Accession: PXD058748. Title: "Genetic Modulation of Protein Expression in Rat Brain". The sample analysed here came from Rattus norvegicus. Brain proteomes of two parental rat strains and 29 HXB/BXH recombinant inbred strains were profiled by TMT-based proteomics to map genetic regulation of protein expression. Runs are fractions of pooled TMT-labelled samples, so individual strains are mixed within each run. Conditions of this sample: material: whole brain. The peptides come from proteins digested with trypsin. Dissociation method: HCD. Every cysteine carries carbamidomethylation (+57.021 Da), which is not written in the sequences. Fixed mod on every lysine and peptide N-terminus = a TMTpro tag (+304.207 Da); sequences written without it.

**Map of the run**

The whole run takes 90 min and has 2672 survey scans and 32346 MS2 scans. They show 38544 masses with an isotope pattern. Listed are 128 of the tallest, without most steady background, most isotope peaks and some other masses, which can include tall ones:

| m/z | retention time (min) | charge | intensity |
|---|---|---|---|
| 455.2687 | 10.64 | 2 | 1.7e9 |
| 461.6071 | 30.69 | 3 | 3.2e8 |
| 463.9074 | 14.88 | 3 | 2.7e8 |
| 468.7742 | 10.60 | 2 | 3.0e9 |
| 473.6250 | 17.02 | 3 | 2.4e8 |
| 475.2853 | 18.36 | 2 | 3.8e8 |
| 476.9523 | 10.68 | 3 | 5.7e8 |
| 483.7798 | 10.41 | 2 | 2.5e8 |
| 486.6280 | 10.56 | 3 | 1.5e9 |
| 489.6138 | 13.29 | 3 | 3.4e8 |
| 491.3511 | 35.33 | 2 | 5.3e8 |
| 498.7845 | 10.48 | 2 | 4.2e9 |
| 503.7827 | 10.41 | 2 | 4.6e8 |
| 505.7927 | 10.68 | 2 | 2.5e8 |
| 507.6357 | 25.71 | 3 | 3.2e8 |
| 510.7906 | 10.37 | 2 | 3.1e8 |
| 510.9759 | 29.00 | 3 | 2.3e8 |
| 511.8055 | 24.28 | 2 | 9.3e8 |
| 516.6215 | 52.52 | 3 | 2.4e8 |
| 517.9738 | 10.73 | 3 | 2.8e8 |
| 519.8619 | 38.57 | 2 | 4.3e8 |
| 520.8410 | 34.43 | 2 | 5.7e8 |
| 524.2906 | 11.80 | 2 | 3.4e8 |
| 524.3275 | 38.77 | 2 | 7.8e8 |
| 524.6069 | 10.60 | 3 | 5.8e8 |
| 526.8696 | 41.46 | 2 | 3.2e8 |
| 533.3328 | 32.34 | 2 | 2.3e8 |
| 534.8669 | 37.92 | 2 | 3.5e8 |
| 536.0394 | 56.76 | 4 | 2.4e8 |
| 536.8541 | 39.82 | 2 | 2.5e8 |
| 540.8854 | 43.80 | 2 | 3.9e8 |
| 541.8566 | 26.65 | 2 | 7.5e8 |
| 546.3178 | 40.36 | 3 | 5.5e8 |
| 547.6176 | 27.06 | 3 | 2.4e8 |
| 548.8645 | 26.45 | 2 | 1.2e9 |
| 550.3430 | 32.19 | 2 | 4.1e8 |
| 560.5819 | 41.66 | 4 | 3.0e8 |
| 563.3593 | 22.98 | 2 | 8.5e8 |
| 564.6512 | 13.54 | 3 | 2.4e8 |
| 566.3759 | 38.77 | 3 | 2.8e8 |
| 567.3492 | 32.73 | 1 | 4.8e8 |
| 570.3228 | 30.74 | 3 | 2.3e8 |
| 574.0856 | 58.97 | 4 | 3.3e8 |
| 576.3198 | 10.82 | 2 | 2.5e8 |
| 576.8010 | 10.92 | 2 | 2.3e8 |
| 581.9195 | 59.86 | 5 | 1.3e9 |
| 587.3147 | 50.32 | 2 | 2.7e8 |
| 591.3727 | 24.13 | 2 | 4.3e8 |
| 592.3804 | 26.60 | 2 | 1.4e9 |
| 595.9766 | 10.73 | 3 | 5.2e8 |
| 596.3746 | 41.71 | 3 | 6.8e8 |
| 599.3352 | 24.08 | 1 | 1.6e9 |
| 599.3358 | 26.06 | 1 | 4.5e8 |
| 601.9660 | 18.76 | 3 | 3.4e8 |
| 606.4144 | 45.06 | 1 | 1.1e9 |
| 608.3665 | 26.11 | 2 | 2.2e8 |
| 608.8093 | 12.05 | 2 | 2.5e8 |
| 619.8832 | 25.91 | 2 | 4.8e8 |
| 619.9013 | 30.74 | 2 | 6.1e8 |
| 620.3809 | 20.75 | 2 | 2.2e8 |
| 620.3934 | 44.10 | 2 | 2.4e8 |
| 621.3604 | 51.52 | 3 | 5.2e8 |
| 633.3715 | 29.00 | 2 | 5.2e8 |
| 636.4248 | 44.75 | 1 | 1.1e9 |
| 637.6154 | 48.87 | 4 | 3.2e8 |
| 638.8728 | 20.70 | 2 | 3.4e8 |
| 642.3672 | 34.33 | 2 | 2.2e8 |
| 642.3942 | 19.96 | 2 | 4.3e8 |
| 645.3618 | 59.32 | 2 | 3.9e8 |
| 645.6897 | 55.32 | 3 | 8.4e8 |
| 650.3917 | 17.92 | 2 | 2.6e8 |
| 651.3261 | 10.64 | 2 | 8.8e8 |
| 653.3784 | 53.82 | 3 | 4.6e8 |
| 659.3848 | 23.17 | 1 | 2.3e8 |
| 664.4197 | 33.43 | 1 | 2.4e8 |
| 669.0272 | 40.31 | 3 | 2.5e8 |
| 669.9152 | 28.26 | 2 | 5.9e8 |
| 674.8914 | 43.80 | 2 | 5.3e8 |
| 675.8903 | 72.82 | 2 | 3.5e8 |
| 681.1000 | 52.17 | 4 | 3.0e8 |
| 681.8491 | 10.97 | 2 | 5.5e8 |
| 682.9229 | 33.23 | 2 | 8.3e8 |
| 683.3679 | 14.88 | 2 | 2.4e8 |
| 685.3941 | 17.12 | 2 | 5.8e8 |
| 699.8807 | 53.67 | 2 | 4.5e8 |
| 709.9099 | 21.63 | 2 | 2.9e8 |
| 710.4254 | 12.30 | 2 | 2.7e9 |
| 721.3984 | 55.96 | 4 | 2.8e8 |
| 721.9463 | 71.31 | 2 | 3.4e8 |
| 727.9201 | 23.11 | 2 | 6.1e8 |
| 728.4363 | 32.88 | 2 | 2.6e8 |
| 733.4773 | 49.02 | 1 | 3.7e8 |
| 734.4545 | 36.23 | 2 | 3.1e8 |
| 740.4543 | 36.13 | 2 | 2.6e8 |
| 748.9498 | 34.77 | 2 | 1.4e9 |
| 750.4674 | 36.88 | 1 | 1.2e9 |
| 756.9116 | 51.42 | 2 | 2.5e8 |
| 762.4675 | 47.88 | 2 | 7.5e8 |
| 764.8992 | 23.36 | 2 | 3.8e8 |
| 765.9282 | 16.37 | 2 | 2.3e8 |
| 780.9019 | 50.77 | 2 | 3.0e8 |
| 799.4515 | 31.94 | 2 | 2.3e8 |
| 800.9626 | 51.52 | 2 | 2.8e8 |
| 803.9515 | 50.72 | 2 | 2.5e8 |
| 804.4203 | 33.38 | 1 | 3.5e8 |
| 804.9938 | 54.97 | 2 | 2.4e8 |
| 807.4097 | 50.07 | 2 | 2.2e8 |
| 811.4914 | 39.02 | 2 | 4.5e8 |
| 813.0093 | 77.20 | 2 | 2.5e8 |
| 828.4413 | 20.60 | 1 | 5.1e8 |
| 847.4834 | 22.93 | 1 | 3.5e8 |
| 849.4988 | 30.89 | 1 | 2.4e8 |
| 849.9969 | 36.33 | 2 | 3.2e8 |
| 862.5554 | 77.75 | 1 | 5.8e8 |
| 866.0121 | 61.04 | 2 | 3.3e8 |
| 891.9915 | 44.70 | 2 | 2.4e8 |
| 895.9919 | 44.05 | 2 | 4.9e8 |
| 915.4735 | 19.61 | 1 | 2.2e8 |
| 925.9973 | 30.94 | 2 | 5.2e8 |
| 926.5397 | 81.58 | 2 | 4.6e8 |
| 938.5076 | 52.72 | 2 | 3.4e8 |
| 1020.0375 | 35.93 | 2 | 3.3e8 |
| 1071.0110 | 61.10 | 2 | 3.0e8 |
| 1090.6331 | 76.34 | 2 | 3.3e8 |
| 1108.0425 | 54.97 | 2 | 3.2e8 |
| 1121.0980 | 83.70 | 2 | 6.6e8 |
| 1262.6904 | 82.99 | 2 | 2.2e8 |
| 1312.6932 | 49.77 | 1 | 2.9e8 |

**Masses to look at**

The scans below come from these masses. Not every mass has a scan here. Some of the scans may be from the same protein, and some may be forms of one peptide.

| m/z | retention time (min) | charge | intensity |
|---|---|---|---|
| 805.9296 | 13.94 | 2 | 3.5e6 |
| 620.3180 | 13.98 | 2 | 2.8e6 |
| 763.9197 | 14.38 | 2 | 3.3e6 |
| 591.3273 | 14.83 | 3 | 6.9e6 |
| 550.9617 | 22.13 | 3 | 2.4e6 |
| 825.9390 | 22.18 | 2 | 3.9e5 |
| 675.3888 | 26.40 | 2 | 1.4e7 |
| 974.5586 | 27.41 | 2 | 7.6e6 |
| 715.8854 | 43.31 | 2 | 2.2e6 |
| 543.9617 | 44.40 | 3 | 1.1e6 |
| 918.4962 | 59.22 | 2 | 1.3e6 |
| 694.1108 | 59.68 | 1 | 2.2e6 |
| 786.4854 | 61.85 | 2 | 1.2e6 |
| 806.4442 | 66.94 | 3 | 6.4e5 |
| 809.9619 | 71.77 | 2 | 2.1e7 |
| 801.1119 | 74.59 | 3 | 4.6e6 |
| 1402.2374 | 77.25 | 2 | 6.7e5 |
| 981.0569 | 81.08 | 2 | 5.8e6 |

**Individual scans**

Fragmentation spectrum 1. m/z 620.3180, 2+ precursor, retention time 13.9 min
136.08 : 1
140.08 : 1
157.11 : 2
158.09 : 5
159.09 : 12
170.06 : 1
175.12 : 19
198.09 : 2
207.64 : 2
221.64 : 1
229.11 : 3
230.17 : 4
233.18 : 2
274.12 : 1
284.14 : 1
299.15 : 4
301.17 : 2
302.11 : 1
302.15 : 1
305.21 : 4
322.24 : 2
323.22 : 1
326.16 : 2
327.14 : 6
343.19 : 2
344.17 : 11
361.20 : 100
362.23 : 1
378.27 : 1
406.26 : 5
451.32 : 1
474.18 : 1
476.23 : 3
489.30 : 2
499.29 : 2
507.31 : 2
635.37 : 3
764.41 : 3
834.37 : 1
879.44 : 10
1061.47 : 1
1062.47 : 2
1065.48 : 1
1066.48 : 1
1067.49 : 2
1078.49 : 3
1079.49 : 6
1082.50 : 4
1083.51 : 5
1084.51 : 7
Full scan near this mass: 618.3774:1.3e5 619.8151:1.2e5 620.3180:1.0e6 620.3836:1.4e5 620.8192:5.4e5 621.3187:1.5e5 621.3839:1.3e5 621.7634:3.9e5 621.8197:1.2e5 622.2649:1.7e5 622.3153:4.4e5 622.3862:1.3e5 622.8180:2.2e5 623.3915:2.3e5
Ion assignments:
y1 +R: 175.12
y2 +W: 361.20
y3 +D: 476.23
y6 +TQE: 834.37
b1 +T: 406.26
b2 +T: 507.31
b3 +Q: 635.37
b4 +E: 764.41
b5 +D: 879.44
y1-H2O: 157.11
y1-NH3: 158.09
y2-H2O: 343.19
y2-NH3: 344.17
b2-H2O: 489.30
a1: 378.27
DW-CO internal: 274.12
DW internal: 302.11
TQED internal: 474.18
immonium W: 159.09
tag ion: 305.21
First choice: TTQEDWR
Chance of being right: 99%
Source protein: Rho guanine nucleotide exchange factor 12 (Arhgef12, Q5BMA6)

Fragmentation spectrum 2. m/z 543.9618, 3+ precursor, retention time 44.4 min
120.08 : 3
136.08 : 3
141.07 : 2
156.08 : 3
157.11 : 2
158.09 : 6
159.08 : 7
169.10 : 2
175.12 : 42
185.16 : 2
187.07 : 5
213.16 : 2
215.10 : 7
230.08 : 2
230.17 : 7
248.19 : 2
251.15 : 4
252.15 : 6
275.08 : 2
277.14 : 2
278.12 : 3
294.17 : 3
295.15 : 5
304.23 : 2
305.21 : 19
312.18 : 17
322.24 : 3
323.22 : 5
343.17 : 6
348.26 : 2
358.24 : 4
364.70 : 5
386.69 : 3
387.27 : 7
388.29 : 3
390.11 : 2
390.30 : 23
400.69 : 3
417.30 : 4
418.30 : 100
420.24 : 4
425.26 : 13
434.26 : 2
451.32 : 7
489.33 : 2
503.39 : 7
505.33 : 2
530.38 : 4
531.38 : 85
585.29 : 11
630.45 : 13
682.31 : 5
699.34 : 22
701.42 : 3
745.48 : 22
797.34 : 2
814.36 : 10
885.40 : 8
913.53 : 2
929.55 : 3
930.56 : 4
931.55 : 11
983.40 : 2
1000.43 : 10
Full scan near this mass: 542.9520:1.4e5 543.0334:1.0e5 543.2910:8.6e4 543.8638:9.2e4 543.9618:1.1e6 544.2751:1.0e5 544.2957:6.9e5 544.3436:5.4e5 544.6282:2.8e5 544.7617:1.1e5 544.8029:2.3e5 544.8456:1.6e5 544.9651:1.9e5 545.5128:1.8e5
Ion assignments:
y1 +R: 175.12
y2 +H: 312.18
y3 +L: 425.26
y4 +C: 585.29
y5 +N: 699.34
y6 +D: 814.36
y7 +A: 885.40
y8 +D: 1000.43
b1 +L: 418.30
b2 +L: 531.38
b3 +V: 630.45
b4 +D: 745.48
y1-H2O: 157.11
y1-NH3: 158.09
y2-H2O: 294.17
y2-NH3: 295.15
y5-NH3: 682.31
y6-NH3: 797.34
y8-NH3: 983.40
b6-H2O: 913.53
a1: 390.30
a2: 503.39
DA-CO internal: 159.08
LV-CO internal: 185.16
DA internal: 187.07
LV internal: 213.16
VD internal: 215.10
DN internal: 230.08
LH internal: 251.15
NC internal: 275.08
DNC internal: 390.11
tag ion: 305.21
First choice: LLVDADNCLHR
Chance of being right: 99%
Source protein: Family with sequence similarity 120 member A (Fam120a, D4AB03)

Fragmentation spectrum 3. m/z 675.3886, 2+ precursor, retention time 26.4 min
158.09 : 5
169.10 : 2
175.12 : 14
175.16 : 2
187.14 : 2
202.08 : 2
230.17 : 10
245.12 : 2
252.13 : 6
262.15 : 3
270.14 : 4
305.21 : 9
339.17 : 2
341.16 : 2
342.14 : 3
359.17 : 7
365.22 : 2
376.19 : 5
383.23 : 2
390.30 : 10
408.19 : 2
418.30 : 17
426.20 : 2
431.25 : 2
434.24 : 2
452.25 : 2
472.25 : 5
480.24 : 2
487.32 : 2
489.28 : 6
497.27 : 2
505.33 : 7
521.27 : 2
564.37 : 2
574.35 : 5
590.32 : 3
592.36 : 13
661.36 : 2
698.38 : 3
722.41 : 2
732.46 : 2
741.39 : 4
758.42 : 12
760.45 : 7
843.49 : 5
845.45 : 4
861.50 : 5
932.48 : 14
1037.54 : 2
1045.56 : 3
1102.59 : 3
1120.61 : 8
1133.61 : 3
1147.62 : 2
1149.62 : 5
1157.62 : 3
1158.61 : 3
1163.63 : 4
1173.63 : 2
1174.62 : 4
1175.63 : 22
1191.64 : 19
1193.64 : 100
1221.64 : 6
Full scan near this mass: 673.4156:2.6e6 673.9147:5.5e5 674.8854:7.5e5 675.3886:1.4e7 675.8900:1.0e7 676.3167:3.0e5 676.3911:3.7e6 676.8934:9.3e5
Ion assignments:
y1 +R: 175.12
y2 +S: 262.15
y3 +N: 376.19
y4 +L: 489.28
y5 +T: 590.32
y6 +A: 661.36
y7 +P: 758.42
y8 +S: 845.45
y9 +S: 932.48
b1 +L: 418.30
b2 +S: 505.33
b3 +S: 592.36
b5 +PA: 760.45
b6 +T: 861.50
y1-NH3: 158.09
y2-NH3: 245.12
y3-NH3: 359.17
y4-NH3: 472.25
y7-NH3: 741.39
b2-H2O: 487.32
b3-H2O: 574.35
b6-H2O: 843.49
a1: 390.30
a3: 564.37
a5: 732.46
PAT-H2O internal: 252.13
PAT internal: 270.14
PATL internal: 383.23
PATLN internal: 497.27
tag ion: 305.21
First choice: LSSPATLNSR
Chance of being right: 99%
Source protein: Trypsin (P00761, Sus scrofa), a common contaminant

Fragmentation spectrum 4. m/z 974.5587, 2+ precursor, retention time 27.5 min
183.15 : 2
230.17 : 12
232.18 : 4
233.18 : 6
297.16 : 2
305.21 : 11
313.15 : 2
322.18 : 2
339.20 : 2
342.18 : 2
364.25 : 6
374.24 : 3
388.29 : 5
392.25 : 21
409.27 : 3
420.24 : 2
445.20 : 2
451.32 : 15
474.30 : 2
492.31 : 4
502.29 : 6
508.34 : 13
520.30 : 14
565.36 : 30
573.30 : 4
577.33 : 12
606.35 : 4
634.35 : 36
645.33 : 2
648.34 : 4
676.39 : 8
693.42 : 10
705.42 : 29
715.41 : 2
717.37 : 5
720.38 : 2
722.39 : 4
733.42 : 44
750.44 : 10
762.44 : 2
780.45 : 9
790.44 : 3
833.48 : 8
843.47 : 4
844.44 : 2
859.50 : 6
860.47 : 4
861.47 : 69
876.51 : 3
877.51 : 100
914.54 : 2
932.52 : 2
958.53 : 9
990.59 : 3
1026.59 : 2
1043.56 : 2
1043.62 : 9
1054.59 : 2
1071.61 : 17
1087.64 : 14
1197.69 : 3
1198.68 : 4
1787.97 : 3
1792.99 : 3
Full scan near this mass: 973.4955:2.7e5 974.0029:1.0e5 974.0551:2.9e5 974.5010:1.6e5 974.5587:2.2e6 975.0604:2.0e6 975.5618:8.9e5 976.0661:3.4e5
Ion assignments:
y1 +K: 451.32
y2 +G: 508.34
y3 +G: 565.36
y4 +Q: 693.42
y5 +S: 780.45
y6 +P: 877.51
y7 +I: 990.59
y8 +P: 1087.64
b1 +S: 392.25
b2 +Q: 520.30
b3 +G: 577.33
b4 +G: 634.35
b5 +V: 733.42
b6 +Q: 861.47
b7 +P: 958.53
b8 +I: 1071.61
y4-NH3: 676.39
y5-H2O: 762.44
y6-H2O: 859.50
y6-NH3: 860.47
y9-H2O: 1197.69
y9-NH3: 1198.68
b2-H2O: 502.29
b5-H2O: 715.41
b6-H2O: 843.47
b6-NH3: 844.44
b8-NH3: 1054.59
a1: 364.25
a2: 492.31
a4: 606.35
a5: 705.42
a6: 833.48
a8: 1043.62
PSQ internal: 313.15
QPI internal: 339.20
QGGV internal: 342.18
tag ion: 305.21
First choice: SQGGVQPIPSQGGK
Chance of being right: 99%
Source protein: Family with sequence similarity 120 member A (Fam120a, D4AB03)

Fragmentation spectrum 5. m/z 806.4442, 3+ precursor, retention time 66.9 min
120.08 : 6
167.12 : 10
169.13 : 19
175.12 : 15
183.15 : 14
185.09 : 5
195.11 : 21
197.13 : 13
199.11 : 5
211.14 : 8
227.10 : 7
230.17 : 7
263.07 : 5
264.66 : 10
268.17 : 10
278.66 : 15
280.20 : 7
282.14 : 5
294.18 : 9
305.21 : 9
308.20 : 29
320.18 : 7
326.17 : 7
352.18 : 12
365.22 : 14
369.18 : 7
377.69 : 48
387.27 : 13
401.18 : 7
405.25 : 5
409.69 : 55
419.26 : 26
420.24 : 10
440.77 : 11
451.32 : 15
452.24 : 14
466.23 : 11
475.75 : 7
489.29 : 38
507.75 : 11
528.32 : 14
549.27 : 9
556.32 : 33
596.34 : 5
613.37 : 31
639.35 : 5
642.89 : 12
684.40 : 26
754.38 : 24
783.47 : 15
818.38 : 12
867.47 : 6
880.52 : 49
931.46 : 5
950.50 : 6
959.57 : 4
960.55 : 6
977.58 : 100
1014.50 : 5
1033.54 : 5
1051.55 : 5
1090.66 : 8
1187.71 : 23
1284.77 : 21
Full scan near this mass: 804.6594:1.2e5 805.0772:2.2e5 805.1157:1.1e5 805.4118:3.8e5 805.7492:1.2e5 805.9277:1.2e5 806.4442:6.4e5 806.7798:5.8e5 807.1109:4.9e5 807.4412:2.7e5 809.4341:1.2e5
Ion assignments:
y1 +R: 175.12
y3 +VL: 387.27
y5 +PE: 613.37
y6 +A: 684.40
y7 +V: 783.47
y8 +P: 880.52
y8++: 440.77
y9 +P: 977.58
y9++: 489.29
y10 +L: 1090.66
y11 +P: 1187.71
y12 +P: 1284.77
y12++: 642.89
b1 +N: 419.26
b2 +H: 556.32
b2++: 278.66
b3++ +M(+15.99): 352.18
b4 +D: 818.38
b4++: 409.69
b5 +I: 931.46
b5++: 466.23
b13++: 867.47
y5-NH3: 596.34
y9-H2O: 959.57
y9-NH3: 960.55
b3-CH4SO: 639.35
b4-CH4SO: 754.38
b4-NH3++: 401.18
b6-H2O: 1014.50
b6-H2O++: 507.75
a2: 528.32
PP-CO internal: 167.12
PV-CO internal: 169.13
PL-CO internal: 183.15
PP internal: 195.11
PV internal: 197.13
TP internal: 199.11
PL internal: 211.14
PE internal: 227.10
M(+15.99)D internal: 263.07
PVA internal: 268.17
PPV internal: 294.18
PPL internal: 308.20
PEV internal: 326.17
PPVA internal: 365.22
PPLP internal: 405.25
tag ion: 305.21
First choice: NHM(+15.99)DITTPPLPPVAPEVLR
Chance of being right: 99%
Source protein: Family with sequence similarity 120 member A (Fam120a, D4AB03)

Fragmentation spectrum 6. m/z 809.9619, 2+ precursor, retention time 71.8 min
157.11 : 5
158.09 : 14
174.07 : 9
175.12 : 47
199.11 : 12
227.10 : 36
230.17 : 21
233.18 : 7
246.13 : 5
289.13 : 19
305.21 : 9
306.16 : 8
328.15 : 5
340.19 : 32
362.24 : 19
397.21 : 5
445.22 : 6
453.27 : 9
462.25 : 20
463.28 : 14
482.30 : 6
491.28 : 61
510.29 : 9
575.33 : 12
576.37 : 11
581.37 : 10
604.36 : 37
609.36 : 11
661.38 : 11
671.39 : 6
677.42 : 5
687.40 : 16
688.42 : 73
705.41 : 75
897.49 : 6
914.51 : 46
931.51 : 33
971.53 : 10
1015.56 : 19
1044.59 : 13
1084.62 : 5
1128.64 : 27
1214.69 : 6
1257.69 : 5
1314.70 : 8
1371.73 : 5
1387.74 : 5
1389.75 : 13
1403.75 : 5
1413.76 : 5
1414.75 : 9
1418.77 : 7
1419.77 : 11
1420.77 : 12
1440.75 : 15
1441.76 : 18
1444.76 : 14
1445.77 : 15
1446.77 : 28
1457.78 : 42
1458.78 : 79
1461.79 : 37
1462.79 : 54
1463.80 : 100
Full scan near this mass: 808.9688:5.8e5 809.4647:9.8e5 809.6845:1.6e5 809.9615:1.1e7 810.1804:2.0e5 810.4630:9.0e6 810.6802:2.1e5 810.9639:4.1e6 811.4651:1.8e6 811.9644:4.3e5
Ion assignments:
y1 +R: 175.12
y2 +M: 306.16
y4 +GV: 462.25
y5 +L: 575.33
y6 +L: 688.42
y8 +PE: 914.51
y9 +T: 1015.56
y10 +I: 1128.64
y11 +E: 1257.69
b1 +G: 362.24
b2 +E: 491.28
b3 +I: 604.36
b4 +T: 705.41
b6 +PE: 931.51
b7 +L: 1044.59
b9 +LG: 1214.69
y1-H2O: 157.11
y1-NH3: 158.09
y2-NH3: 289.13
y4-NH3: 445.22
y6-NH3: 671.39
y8-NH3: 897.49
b4-H2O: 687.40
a2: 463.28
a3: 576.37
a4: 677.42
TP internal: 199.11
PE internal: 227.10
TPE internal: 328.15
PEL internal: 340.19
PELL internal: 453.27
PELLG internal: 510.29
PELLGV internal: 609.36
tag ion: 305.21
First choice: GEITPELLGVMR
Chance of being right: 99%
Source protein: Guanine nucleotide-binding protein G(z) subunit alpha (Gnaz, P19627)

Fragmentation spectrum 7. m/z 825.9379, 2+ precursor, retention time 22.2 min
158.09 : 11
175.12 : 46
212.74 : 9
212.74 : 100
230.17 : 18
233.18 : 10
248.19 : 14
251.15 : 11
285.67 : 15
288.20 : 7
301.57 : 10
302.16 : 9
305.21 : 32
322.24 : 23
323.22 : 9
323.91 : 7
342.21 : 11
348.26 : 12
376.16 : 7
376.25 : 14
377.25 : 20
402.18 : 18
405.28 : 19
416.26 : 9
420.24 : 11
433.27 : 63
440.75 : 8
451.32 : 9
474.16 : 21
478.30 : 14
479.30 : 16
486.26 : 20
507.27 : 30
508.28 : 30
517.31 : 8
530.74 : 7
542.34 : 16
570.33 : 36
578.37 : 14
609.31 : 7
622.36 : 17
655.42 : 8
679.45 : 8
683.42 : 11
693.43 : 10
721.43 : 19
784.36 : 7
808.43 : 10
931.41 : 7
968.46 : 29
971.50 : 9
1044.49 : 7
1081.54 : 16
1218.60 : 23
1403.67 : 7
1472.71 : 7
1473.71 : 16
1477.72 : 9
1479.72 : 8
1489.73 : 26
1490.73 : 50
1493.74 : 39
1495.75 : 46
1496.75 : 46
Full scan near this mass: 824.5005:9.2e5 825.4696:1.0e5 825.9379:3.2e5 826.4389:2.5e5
Ion assignments:
y1 +R: 175.12
y2 +L: 288.20
y3 +Q: 416.26
y4 +T: 517.31
y6 +QY: 808.43
y7 +C: 968.46
y8 +L: 1081.54
y9 +H: 1218.60
b1 +Q: 433.27
b2 +H: 570.33
b3 +L: 683.42
b5 +CQ: 971.50
b5++: 486.26
y1-NH3: 158.09
b7-H2O++: 609.31
a1: 405.28
a2: 542.34
a3: 655.42
tag ion: 305.21
First choice: QHLCQYTQLR
Chance of being right: 99%
Source protein: Growth arrest-specific protein 7 (Gas7, O55148)

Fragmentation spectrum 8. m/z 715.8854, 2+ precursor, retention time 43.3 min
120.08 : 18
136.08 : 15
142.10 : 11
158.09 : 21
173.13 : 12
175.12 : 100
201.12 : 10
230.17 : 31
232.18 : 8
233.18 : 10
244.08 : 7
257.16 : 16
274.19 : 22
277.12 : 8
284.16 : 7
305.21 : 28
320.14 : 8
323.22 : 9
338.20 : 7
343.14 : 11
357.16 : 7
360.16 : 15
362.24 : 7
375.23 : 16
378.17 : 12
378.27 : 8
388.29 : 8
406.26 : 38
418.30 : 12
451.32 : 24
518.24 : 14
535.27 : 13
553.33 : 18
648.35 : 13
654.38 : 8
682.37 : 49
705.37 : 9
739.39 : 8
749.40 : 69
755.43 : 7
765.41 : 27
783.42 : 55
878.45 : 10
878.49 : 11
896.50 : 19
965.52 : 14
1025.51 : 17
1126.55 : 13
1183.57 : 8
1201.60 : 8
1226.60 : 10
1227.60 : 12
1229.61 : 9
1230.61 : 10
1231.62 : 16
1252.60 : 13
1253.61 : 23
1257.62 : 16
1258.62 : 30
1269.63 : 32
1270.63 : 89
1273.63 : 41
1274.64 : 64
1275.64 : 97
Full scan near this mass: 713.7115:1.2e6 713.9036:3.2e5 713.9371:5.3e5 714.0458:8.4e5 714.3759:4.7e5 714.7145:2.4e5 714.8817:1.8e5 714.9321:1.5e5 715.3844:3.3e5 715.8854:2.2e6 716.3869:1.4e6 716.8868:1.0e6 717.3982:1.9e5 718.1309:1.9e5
Ion assignments:
y1 +R: 175.12
y2 +V: 274.19
y3 +T: 375.23
y4 +C: 535.27
y5 +L: 648.35
y6 +T: 749.40
y7 +E: 878.45
y8 +F: 1025.51
b1 +T: 406.26
b2 +F: 553.33
b3 +E: 682.37
b4 +T: 783.42
b5 +L: 896.50
y1-NH3: 158.09
y2-NH3: 257.16
y4-NH3: 518.24
b4-H2O: 765.41
b5-H2O: 878.49
a1: 378.27
a3: 654.38
a4: 755.43
TV-CO internal: 173.13
TV internal: 201.12
FE internal: 277.12
FET-H2O internal: 360.16
FET internal: 378.17
immonium F: 120.08
tag ion: 305.21
First choice: TFETLCTVR
Chance of being right: 99%
Source protein: Gamma-aminobutyric acid type B receptor subunit 2 (Gabbr2, O88871)

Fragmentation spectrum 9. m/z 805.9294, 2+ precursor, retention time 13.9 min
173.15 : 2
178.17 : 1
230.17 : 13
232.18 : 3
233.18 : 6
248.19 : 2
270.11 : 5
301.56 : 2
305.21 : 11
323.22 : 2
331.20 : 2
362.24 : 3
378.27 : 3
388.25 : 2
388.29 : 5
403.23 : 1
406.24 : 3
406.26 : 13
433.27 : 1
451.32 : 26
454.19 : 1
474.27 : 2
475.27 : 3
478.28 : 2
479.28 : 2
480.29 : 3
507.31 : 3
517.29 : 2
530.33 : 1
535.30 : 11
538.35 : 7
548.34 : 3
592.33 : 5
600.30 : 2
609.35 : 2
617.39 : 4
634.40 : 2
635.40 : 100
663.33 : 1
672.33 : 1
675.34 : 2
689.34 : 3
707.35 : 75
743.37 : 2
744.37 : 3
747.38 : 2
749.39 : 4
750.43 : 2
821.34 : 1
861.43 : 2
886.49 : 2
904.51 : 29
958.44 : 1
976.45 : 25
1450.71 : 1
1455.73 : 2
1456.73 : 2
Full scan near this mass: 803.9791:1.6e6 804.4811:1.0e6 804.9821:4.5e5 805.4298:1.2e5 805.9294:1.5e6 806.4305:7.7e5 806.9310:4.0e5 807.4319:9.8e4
Ion assignments:
y1 +K: 451.32
y2 +S: 538.35
y3 +P: 635.40
y4 +D: 750.43
y6 +PG: 904.51
b1 +T: 406.26
b2 +E: 535.30
b3 +G: 592.33
b4 +D: 707.35
b6 +PG: 861.43
b7 +D: 976.45
y3-H2O: 617.39
y6-H2O: 886.49
b2-H2O: 517.29
b4-H2O: 689.34
b7-H2O: 958.44
a1: 378.27
a2: 507.31
GDP internal: 270.11
PGDPS internal: 454.19
tag ion: 305.21
First choice: TEGDPGDPSK
Chance of being right: 99%
Source protein: Ectopic P-granules 5 autophagy tethering factor (Epg5, A0A0G2JZ84)

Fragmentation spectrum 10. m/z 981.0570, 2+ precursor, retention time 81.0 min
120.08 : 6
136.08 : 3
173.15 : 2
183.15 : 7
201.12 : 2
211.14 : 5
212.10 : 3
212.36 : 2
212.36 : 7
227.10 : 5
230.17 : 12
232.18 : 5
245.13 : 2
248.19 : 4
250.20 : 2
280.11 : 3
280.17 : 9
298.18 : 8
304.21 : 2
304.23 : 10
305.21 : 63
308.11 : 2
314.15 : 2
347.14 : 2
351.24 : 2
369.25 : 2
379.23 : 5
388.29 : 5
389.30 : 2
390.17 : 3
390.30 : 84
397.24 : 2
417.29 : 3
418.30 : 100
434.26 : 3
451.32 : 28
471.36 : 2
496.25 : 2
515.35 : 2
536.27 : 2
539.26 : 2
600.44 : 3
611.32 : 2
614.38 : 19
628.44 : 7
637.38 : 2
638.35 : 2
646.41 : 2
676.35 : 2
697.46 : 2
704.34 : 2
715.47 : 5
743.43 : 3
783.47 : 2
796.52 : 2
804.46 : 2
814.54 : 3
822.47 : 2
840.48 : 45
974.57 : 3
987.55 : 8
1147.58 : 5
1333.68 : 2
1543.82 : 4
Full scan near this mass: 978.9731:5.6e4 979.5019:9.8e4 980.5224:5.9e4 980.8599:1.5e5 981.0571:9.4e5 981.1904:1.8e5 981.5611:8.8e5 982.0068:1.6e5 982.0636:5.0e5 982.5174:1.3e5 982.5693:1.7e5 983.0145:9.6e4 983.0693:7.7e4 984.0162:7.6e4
Ion assignments:
y1 +K: 451.32
y2 +Y: 614.38
y3 +E: 743.43
y4 +P: 840.48
y5 +F: 987.55
y6 +C: 1147.58
y8 +SV: 1333.68
y10 +PL: 1543.82
b1 +I: 418.30
b2 +P: 515.35
b3 +L: 628.44
b4 +S: 715.47
b5 +V: 814.54
b6 +C: 974.57
y4-H2O: 822.47
b4-H2O: 697.46
b5-H2O: 796.52
a1: 390.30
a3: 600.44
PL-CO internal: 183.15
LS internal: 201.12
PL internal: 211.14
PE internal: 227.10
FP internal: 245.13
CF-CO internal: 280.11
PLS-H2O internal: 280.17
PLS internal: 298.18
CF internal: 308.11
SVC internal: 347.14
PEY internal: 390.17
PLSV internal: 397.24
PLSVCF internal: 704.34
immonium F: 120.08
immonium Y: 136.08
tag ion: 305.21
First choice: IPLSVCFPEYK
Chance of being right: 99%
Source protein: Guanine nucleotide-binding protein G(z) subunit alpha (Gnaz, P19627)

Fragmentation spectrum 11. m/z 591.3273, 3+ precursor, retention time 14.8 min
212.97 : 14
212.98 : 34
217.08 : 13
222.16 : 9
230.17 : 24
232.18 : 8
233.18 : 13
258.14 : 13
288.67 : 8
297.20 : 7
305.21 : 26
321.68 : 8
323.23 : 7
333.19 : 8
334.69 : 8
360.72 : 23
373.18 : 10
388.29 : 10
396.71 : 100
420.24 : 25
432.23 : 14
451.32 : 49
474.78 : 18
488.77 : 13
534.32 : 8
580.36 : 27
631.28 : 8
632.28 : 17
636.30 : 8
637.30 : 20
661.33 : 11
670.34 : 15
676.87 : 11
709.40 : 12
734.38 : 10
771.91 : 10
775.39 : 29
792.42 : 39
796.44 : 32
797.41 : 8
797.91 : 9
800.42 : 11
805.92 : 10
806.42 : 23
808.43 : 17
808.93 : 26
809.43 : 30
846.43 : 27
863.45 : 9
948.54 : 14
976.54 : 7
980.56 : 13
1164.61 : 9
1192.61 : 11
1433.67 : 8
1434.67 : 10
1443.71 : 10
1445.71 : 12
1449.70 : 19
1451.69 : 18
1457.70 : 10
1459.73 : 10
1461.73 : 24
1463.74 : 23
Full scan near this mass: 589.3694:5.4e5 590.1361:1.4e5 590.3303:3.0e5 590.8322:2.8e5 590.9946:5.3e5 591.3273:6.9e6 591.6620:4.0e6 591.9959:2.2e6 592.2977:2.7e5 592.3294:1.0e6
Ion assignments:
y1 +K: 451.32
y2 +E: 580.36
y3 +E: 709.40
y4 +S: 796.44
y9++: 676.87
b1 +D: 420.24
b5: 863.45
b6 +L: 976.54
b8 +SE: 1192.61
b5-NH3: 846.43
a8: 1164.61
tag ion: 305.21
First choice: DSDLQLSEEK
Chance of being right: 90%
Source protein: Protein phosphatase 4, regulatory subunit 2 (Ppp4r2, D4A8H5)

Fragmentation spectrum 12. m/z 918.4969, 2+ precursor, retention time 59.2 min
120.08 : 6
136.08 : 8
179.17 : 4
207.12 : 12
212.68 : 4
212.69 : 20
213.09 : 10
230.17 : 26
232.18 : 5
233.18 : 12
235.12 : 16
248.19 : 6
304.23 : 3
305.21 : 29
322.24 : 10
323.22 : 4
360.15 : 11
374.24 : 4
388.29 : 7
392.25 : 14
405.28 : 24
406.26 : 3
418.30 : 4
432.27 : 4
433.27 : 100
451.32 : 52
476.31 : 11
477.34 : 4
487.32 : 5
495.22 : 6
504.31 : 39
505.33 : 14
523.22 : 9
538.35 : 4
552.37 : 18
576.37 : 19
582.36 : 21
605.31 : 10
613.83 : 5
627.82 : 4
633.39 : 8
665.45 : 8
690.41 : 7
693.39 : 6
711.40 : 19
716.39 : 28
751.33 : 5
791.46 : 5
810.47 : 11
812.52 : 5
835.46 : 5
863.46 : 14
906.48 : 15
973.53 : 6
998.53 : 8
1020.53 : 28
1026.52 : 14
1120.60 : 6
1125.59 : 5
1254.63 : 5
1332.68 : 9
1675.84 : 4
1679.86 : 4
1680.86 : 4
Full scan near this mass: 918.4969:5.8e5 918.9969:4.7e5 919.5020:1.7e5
Ion assignments:
y1 +K: 451.32
y2 +M: 582.36
y3 +E: 711.40
y4 +V: 810.47
y5 +Y: 973.53
y6 +F: 1120.60
y8 +PD: 1332.68
b1 +Q: 433.27
b2 +A: 504.31
b4 +PD: 716.39
b5 +F: 863.46
b6 +Y: 1026.52
b7 +V: 1125.59
b8 +E: 1254.63
y3-H2O: 693.39
a1: 405.28
a2: 476.31
a5: 835.46
a6: 998.53
PD internal: 213.09
PDF internal: 360.15
PDFY internal: 523.22
PDFYVE internal: 751.33
immonium F: 120.08
immonium Y: 136.08
tag ion: 305.21
First choice: QAPDFYVEMK
Chance of being right: 99%
Source protein: Ankyrin repeat domain 13 family, member D (Predicted) (Ankrd13d, A6HYX0)

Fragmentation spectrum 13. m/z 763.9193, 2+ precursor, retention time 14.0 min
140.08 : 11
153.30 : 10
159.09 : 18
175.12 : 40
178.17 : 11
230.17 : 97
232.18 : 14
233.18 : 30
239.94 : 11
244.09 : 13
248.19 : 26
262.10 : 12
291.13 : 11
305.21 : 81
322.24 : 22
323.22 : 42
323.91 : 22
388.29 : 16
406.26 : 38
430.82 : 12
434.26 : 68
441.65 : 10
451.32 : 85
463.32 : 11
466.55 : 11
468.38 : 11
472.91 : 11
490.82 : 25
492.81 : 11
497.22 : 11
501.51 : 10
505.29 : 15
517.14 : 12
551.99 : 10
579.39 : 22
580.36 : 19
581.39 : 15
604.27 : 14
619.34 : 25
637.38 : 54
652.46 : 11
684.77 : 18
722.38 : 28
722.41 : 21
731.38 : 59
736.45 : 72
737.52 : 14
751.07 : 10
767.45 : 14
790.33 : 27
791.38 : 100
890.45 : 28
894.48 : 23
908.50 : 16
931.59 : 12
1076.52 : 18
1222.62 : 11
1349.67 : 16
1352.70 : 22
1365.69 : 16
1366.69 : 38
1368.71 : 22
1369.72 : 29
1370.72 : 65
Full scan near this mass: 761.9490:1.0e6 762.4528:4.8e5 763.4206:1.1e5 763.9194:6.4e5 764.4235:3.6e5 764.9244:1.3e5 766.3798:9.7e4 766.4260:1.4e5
Ion assignments:
y1 +K: 451.32
y2 +E: 580.36
y3 +G: 637.38
y4 +V: 736.45
y6 +GD: 908.50
b1 +E: 434.26
b2 +A: 505.29
b3 +N: 619.34
b5 +GD: 791.38
b6 +V: 890.45
b8 +GE: 1076.52
a1: 406.26
tag ion: 305.21
First choice: EANGDVGEK
Chance of being right: 99%
Source protein: Nucleolar RNA helicase 2 (Ddx21, Q3B8Q1)

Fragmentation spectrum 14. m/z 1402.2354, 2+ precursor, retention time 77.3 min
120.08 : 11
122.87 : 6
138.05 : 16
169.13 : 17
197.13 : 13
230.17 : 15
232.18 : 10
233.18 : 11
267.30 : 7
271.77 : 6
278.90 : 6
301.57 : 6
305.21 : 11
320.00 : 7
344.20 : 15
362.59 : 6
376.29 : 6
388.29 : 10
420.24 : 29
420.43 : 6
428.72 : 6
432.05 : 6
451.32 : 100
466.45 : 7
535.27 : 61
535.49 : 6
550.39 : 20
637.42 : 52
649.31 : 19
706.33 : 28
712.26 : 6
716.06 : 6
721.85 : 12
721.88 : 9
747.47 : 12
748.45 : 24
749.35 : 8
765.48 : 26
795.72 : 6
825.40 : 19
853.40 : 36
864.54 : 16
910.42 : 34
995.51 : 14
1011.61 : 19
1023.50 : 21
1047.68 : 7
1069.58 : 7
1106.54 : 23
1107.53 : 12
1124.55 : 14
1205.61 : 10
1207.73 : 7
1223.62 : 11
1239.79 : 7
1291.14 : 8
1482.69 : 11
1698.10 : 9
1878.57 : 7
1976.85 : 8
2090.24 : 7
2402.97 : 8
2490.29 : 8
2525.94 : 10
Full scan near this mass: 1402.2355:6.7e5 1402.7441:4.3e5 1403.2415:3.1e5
Ion assignments:
y1 +K: 451.32
y2 +V: 550.39
y3 +S: 637.42
y4 +Q: 765.48
y5 +V: 864.54
y6 +F: 1011.61
y8 +PV: 1207.73
b1 +D: 420.24
b2 +D: 535.27
b3 +N: 649.31
b4 +G: 706.33
b5 +F: 853.40
b6 +G: 910.42
b7 +L: 1023.50
b8 +T: 1124.55
b9 +V: 1223.62
b12 +SGD: 1482.69
y4-H2O: 747.47
y4-NH3: 748.45
y18-NH3++: 1069.58
b8-H2O: 1106.54
b8-NH3: 1107.53
b9-H2O: 1205.61
a5: 825.40
a7: 995.51
PV-CO internal: 169.13
PV internal: 197.13
PVF internal: 344.20
immonium F: 120.08
tag ion: 305.21
First choice: DDNGFGLTVSGDNPVFVQSVK
Chance of being right: 99%
Source protein: Rho guanine nucleotide exchange factor 12 (Arhgef12, Q5BMA6)

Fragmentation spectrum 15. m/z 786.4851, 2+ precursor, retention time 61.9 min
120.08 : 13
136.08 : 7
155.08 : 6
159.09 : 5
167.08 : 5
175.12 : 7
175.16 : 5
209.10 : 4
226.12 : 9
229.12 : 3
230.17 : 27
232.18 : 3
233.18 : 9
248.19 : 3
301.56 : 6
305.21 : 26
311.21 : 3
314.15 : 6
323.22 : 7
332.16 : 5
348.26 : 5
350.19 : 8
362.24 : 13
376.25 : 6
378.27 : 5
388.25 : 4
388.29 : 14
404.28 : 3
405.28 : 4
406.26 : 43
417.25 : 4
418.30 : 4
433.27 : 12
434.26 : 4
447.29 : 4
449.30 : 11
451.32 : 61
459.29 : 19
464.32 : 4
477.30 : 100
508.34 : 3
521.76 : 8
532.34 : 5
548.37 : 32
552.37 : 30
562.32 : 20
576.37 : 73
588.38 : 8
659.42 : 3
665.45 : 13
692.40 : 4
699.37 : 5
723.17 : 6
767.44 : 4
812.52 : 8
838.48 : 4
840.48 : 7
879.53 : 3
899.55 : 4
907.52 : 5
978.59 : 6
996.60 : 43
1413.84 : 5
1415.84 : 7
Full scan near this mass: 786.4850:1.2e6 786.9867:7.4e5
Ion assignments:
y1 +K: 451.32
y2 +T: 552.37
y3 +L: 665.45
y4 +F: 812.52
y5 +S: 899.55
y6 +P: 996.60
b1 +T: 406.26
b2 +A: 477.30
b3 +V: 576.37
b6 +PSF: 907.52
y6-H2O: 978.59
b2-H2O: 459.29
a1: 378.27
a2: 449.30
a3: 548.37
a6: 879.53
PSF-H2O internal: 314.15
PSF internal: 332.16
immonium F: 120.08
tag ion: 305.21
First choice: TAVPSFLTK
Chance of being right: 99%
Source protein: UAP56-interacting factor (Fyttd1, Q7TQ84)

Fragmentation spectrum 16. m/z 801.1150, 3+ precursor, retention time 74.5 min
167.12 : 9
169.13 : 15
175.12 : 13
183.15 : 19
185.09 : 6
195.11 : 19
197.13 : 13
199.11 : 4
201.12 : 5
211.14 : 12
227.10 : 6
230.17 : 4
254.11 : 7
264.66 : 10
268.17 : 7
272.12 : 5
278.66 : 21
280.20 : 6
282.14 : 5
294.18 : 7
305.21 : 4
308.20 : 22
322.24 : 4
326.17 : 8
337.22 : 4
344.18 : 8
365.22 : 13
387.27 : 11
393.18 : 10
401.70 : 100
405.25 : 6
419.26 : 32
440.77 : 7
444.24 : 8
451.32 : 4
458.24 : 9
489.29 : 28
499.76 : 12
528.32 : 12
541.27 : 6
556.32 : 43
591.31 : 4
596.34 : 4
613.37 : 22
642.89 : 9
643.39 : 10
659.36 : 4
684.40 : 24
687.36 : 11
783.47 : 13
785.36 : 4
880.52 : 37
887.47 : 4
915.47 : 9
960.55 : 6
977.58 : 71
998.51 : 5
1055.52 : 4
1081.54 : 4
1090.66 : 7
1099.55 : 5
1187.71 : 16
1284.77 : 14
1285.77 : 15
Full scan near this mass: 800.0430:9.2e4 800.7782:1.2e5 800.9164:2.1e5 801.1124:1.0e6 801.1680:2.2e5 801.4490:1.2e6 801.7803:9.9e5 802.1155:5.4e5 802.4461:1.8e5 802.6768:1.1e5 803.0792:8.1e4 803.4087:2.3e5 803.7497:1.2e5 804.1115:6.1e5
Relative to scan 5, the neutral mass is about 15.99 Da lighter. Recurring here: that scan's y8, y8++, y9, y9++, y10, y11, y12 and y12++. Shifted by that mass, divided by the ion's charge: scan 5's b3++ to 344.18, b4++ to 401.70, b5 to 915.47, b5++ to 458.24.
Ion assignments:
y1 +R: 175.12
y3 +VL: 387.27
y5 +PE: 613.37
y6 +A: 684.40
y7 +V: 783.47
y8 +P: 880.52
y8++: 440.77
y9 +P: 977.58
y9++: 489.29
y10 +L: 1090.66
y11 +P: 1187.71
y12 +P: 1284.77
y12++: 642.89
b1 +N: 419.26
b2 +H: 556.32
b2++: 278.66
b3 +M: 687.36
b3++: 344.18
b4++ +D: 401.70
b5 +I: 915.47
b5++: 458.24
y5-NH3: 596.34
y9-NH3: 960.55
b4-NH3: 785.36
b4-NH3++: 393.18
b6-H2O: 998.51
b6-H2O++: 499.76
b7-H2O: 1099.55
a2: 528.32
a3: 659.36
a5: 887.47
PP-CO internal: 167.12
PV-CO internal: 169.13
PL-CO internal: 183.15
PP internal: 195.11
PV internal: 197.13
TP internal: 199.11
PL internal: 211.14
PE internal: 227.10
PVA internal: 268.17
PPV internal: 294.18
PPL internal: 308.20
PEV internal: 326.17
PPVA internal: 365.22
PPLP internal: 405.25
PPVAPE internal: 591.31
tag ion: 305.21
y12++ isotope: 643.39
y12 isotope: 1285.77
First choice: NHMDITTPPLPPVAPEVLR
Chance of being right: 99%
Source protein: Family with sequence similarity 120 member A (Fam120a, D4AB03)

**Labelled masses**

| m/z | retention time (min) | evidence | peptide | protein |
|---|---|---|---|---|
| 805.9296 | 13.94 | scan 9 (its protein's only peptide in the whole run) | TEGDPGDPSK | Epg5 (rests on one peptide) |
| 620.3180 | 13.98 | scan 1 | TTQEDWR | Arhgef12 |
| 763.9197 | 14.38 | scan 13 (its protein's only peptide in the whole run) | EANGDVGEK | Ddx21 (rests on one peptide) |
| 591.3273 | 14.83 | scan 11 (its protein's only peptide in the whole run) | DSDLQLSEEK | Ppp4r2 (rests on one peptide) |
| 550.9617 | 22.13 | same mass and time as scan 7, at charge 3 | QHLCQYTQLR | Gas7 |
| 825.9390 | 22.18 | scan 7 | QHLCQYTQLR | Gas7 |
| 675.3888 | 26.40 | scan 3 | LSSPATLNSR | Trypsin (P00761) of Sus scrofa, a contaminant |
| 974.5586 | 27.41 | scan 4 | SQGGVQPIPSQGGK | Fam120a |
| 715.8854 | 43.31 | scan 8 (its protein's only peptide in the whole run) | TFETLCTVR | Gabbr2 (rests on one peptide) |
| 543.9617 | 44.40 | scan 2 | LLVDADNCLHR | Fam120a |
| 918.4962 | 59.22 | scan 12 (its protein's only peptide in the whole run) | QAPDFYVEMK | Ankrd13d (rests on one peptide) |
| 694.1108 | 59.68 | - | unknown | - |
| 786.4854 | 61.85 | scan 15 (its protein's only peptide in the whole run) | TAVPSFLTK | Fyttd1 (rests on one peptide) |
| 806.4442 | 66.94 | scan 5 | NHM(+15.99)DITTPPLPPVAPEVLR | Fam120a |
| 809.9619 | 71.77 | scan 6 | GEITPELLGVMR | Gnaz |
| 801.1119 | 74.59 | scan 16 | NHMDITTPPLPPVAPEVLR | Fam120a |
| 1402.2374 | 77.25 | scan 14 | DDNGFGLTVSGDNPVFVQSVK | Arhgef12 |
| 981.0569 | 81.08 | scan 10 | IPLSVCFPEYK | Gnaz |

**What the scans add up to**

- Scans 1 and 14: 2 peptides of Rho guanine nucleotide exchange factor 12 (Arhgef12, Q5BMA6). These scans cover residues 78-98 and 1275-1281 of its 1546 residues.
- Scans 2, 4, 5 and 16: 3 peptides of Family with sequence similarity 120 member A (Fam120a, D4AB03). These scans cover residues 46-56, 537-555 and 931-944 of its 1116 residues.
- Scans 6 and 10: 2 peptides of Guanine nucleotide-binding protein G(z) subunit alpha (Gnaz, P19627). These scans cover residues 118-129 and 282-292 of its 355 residues.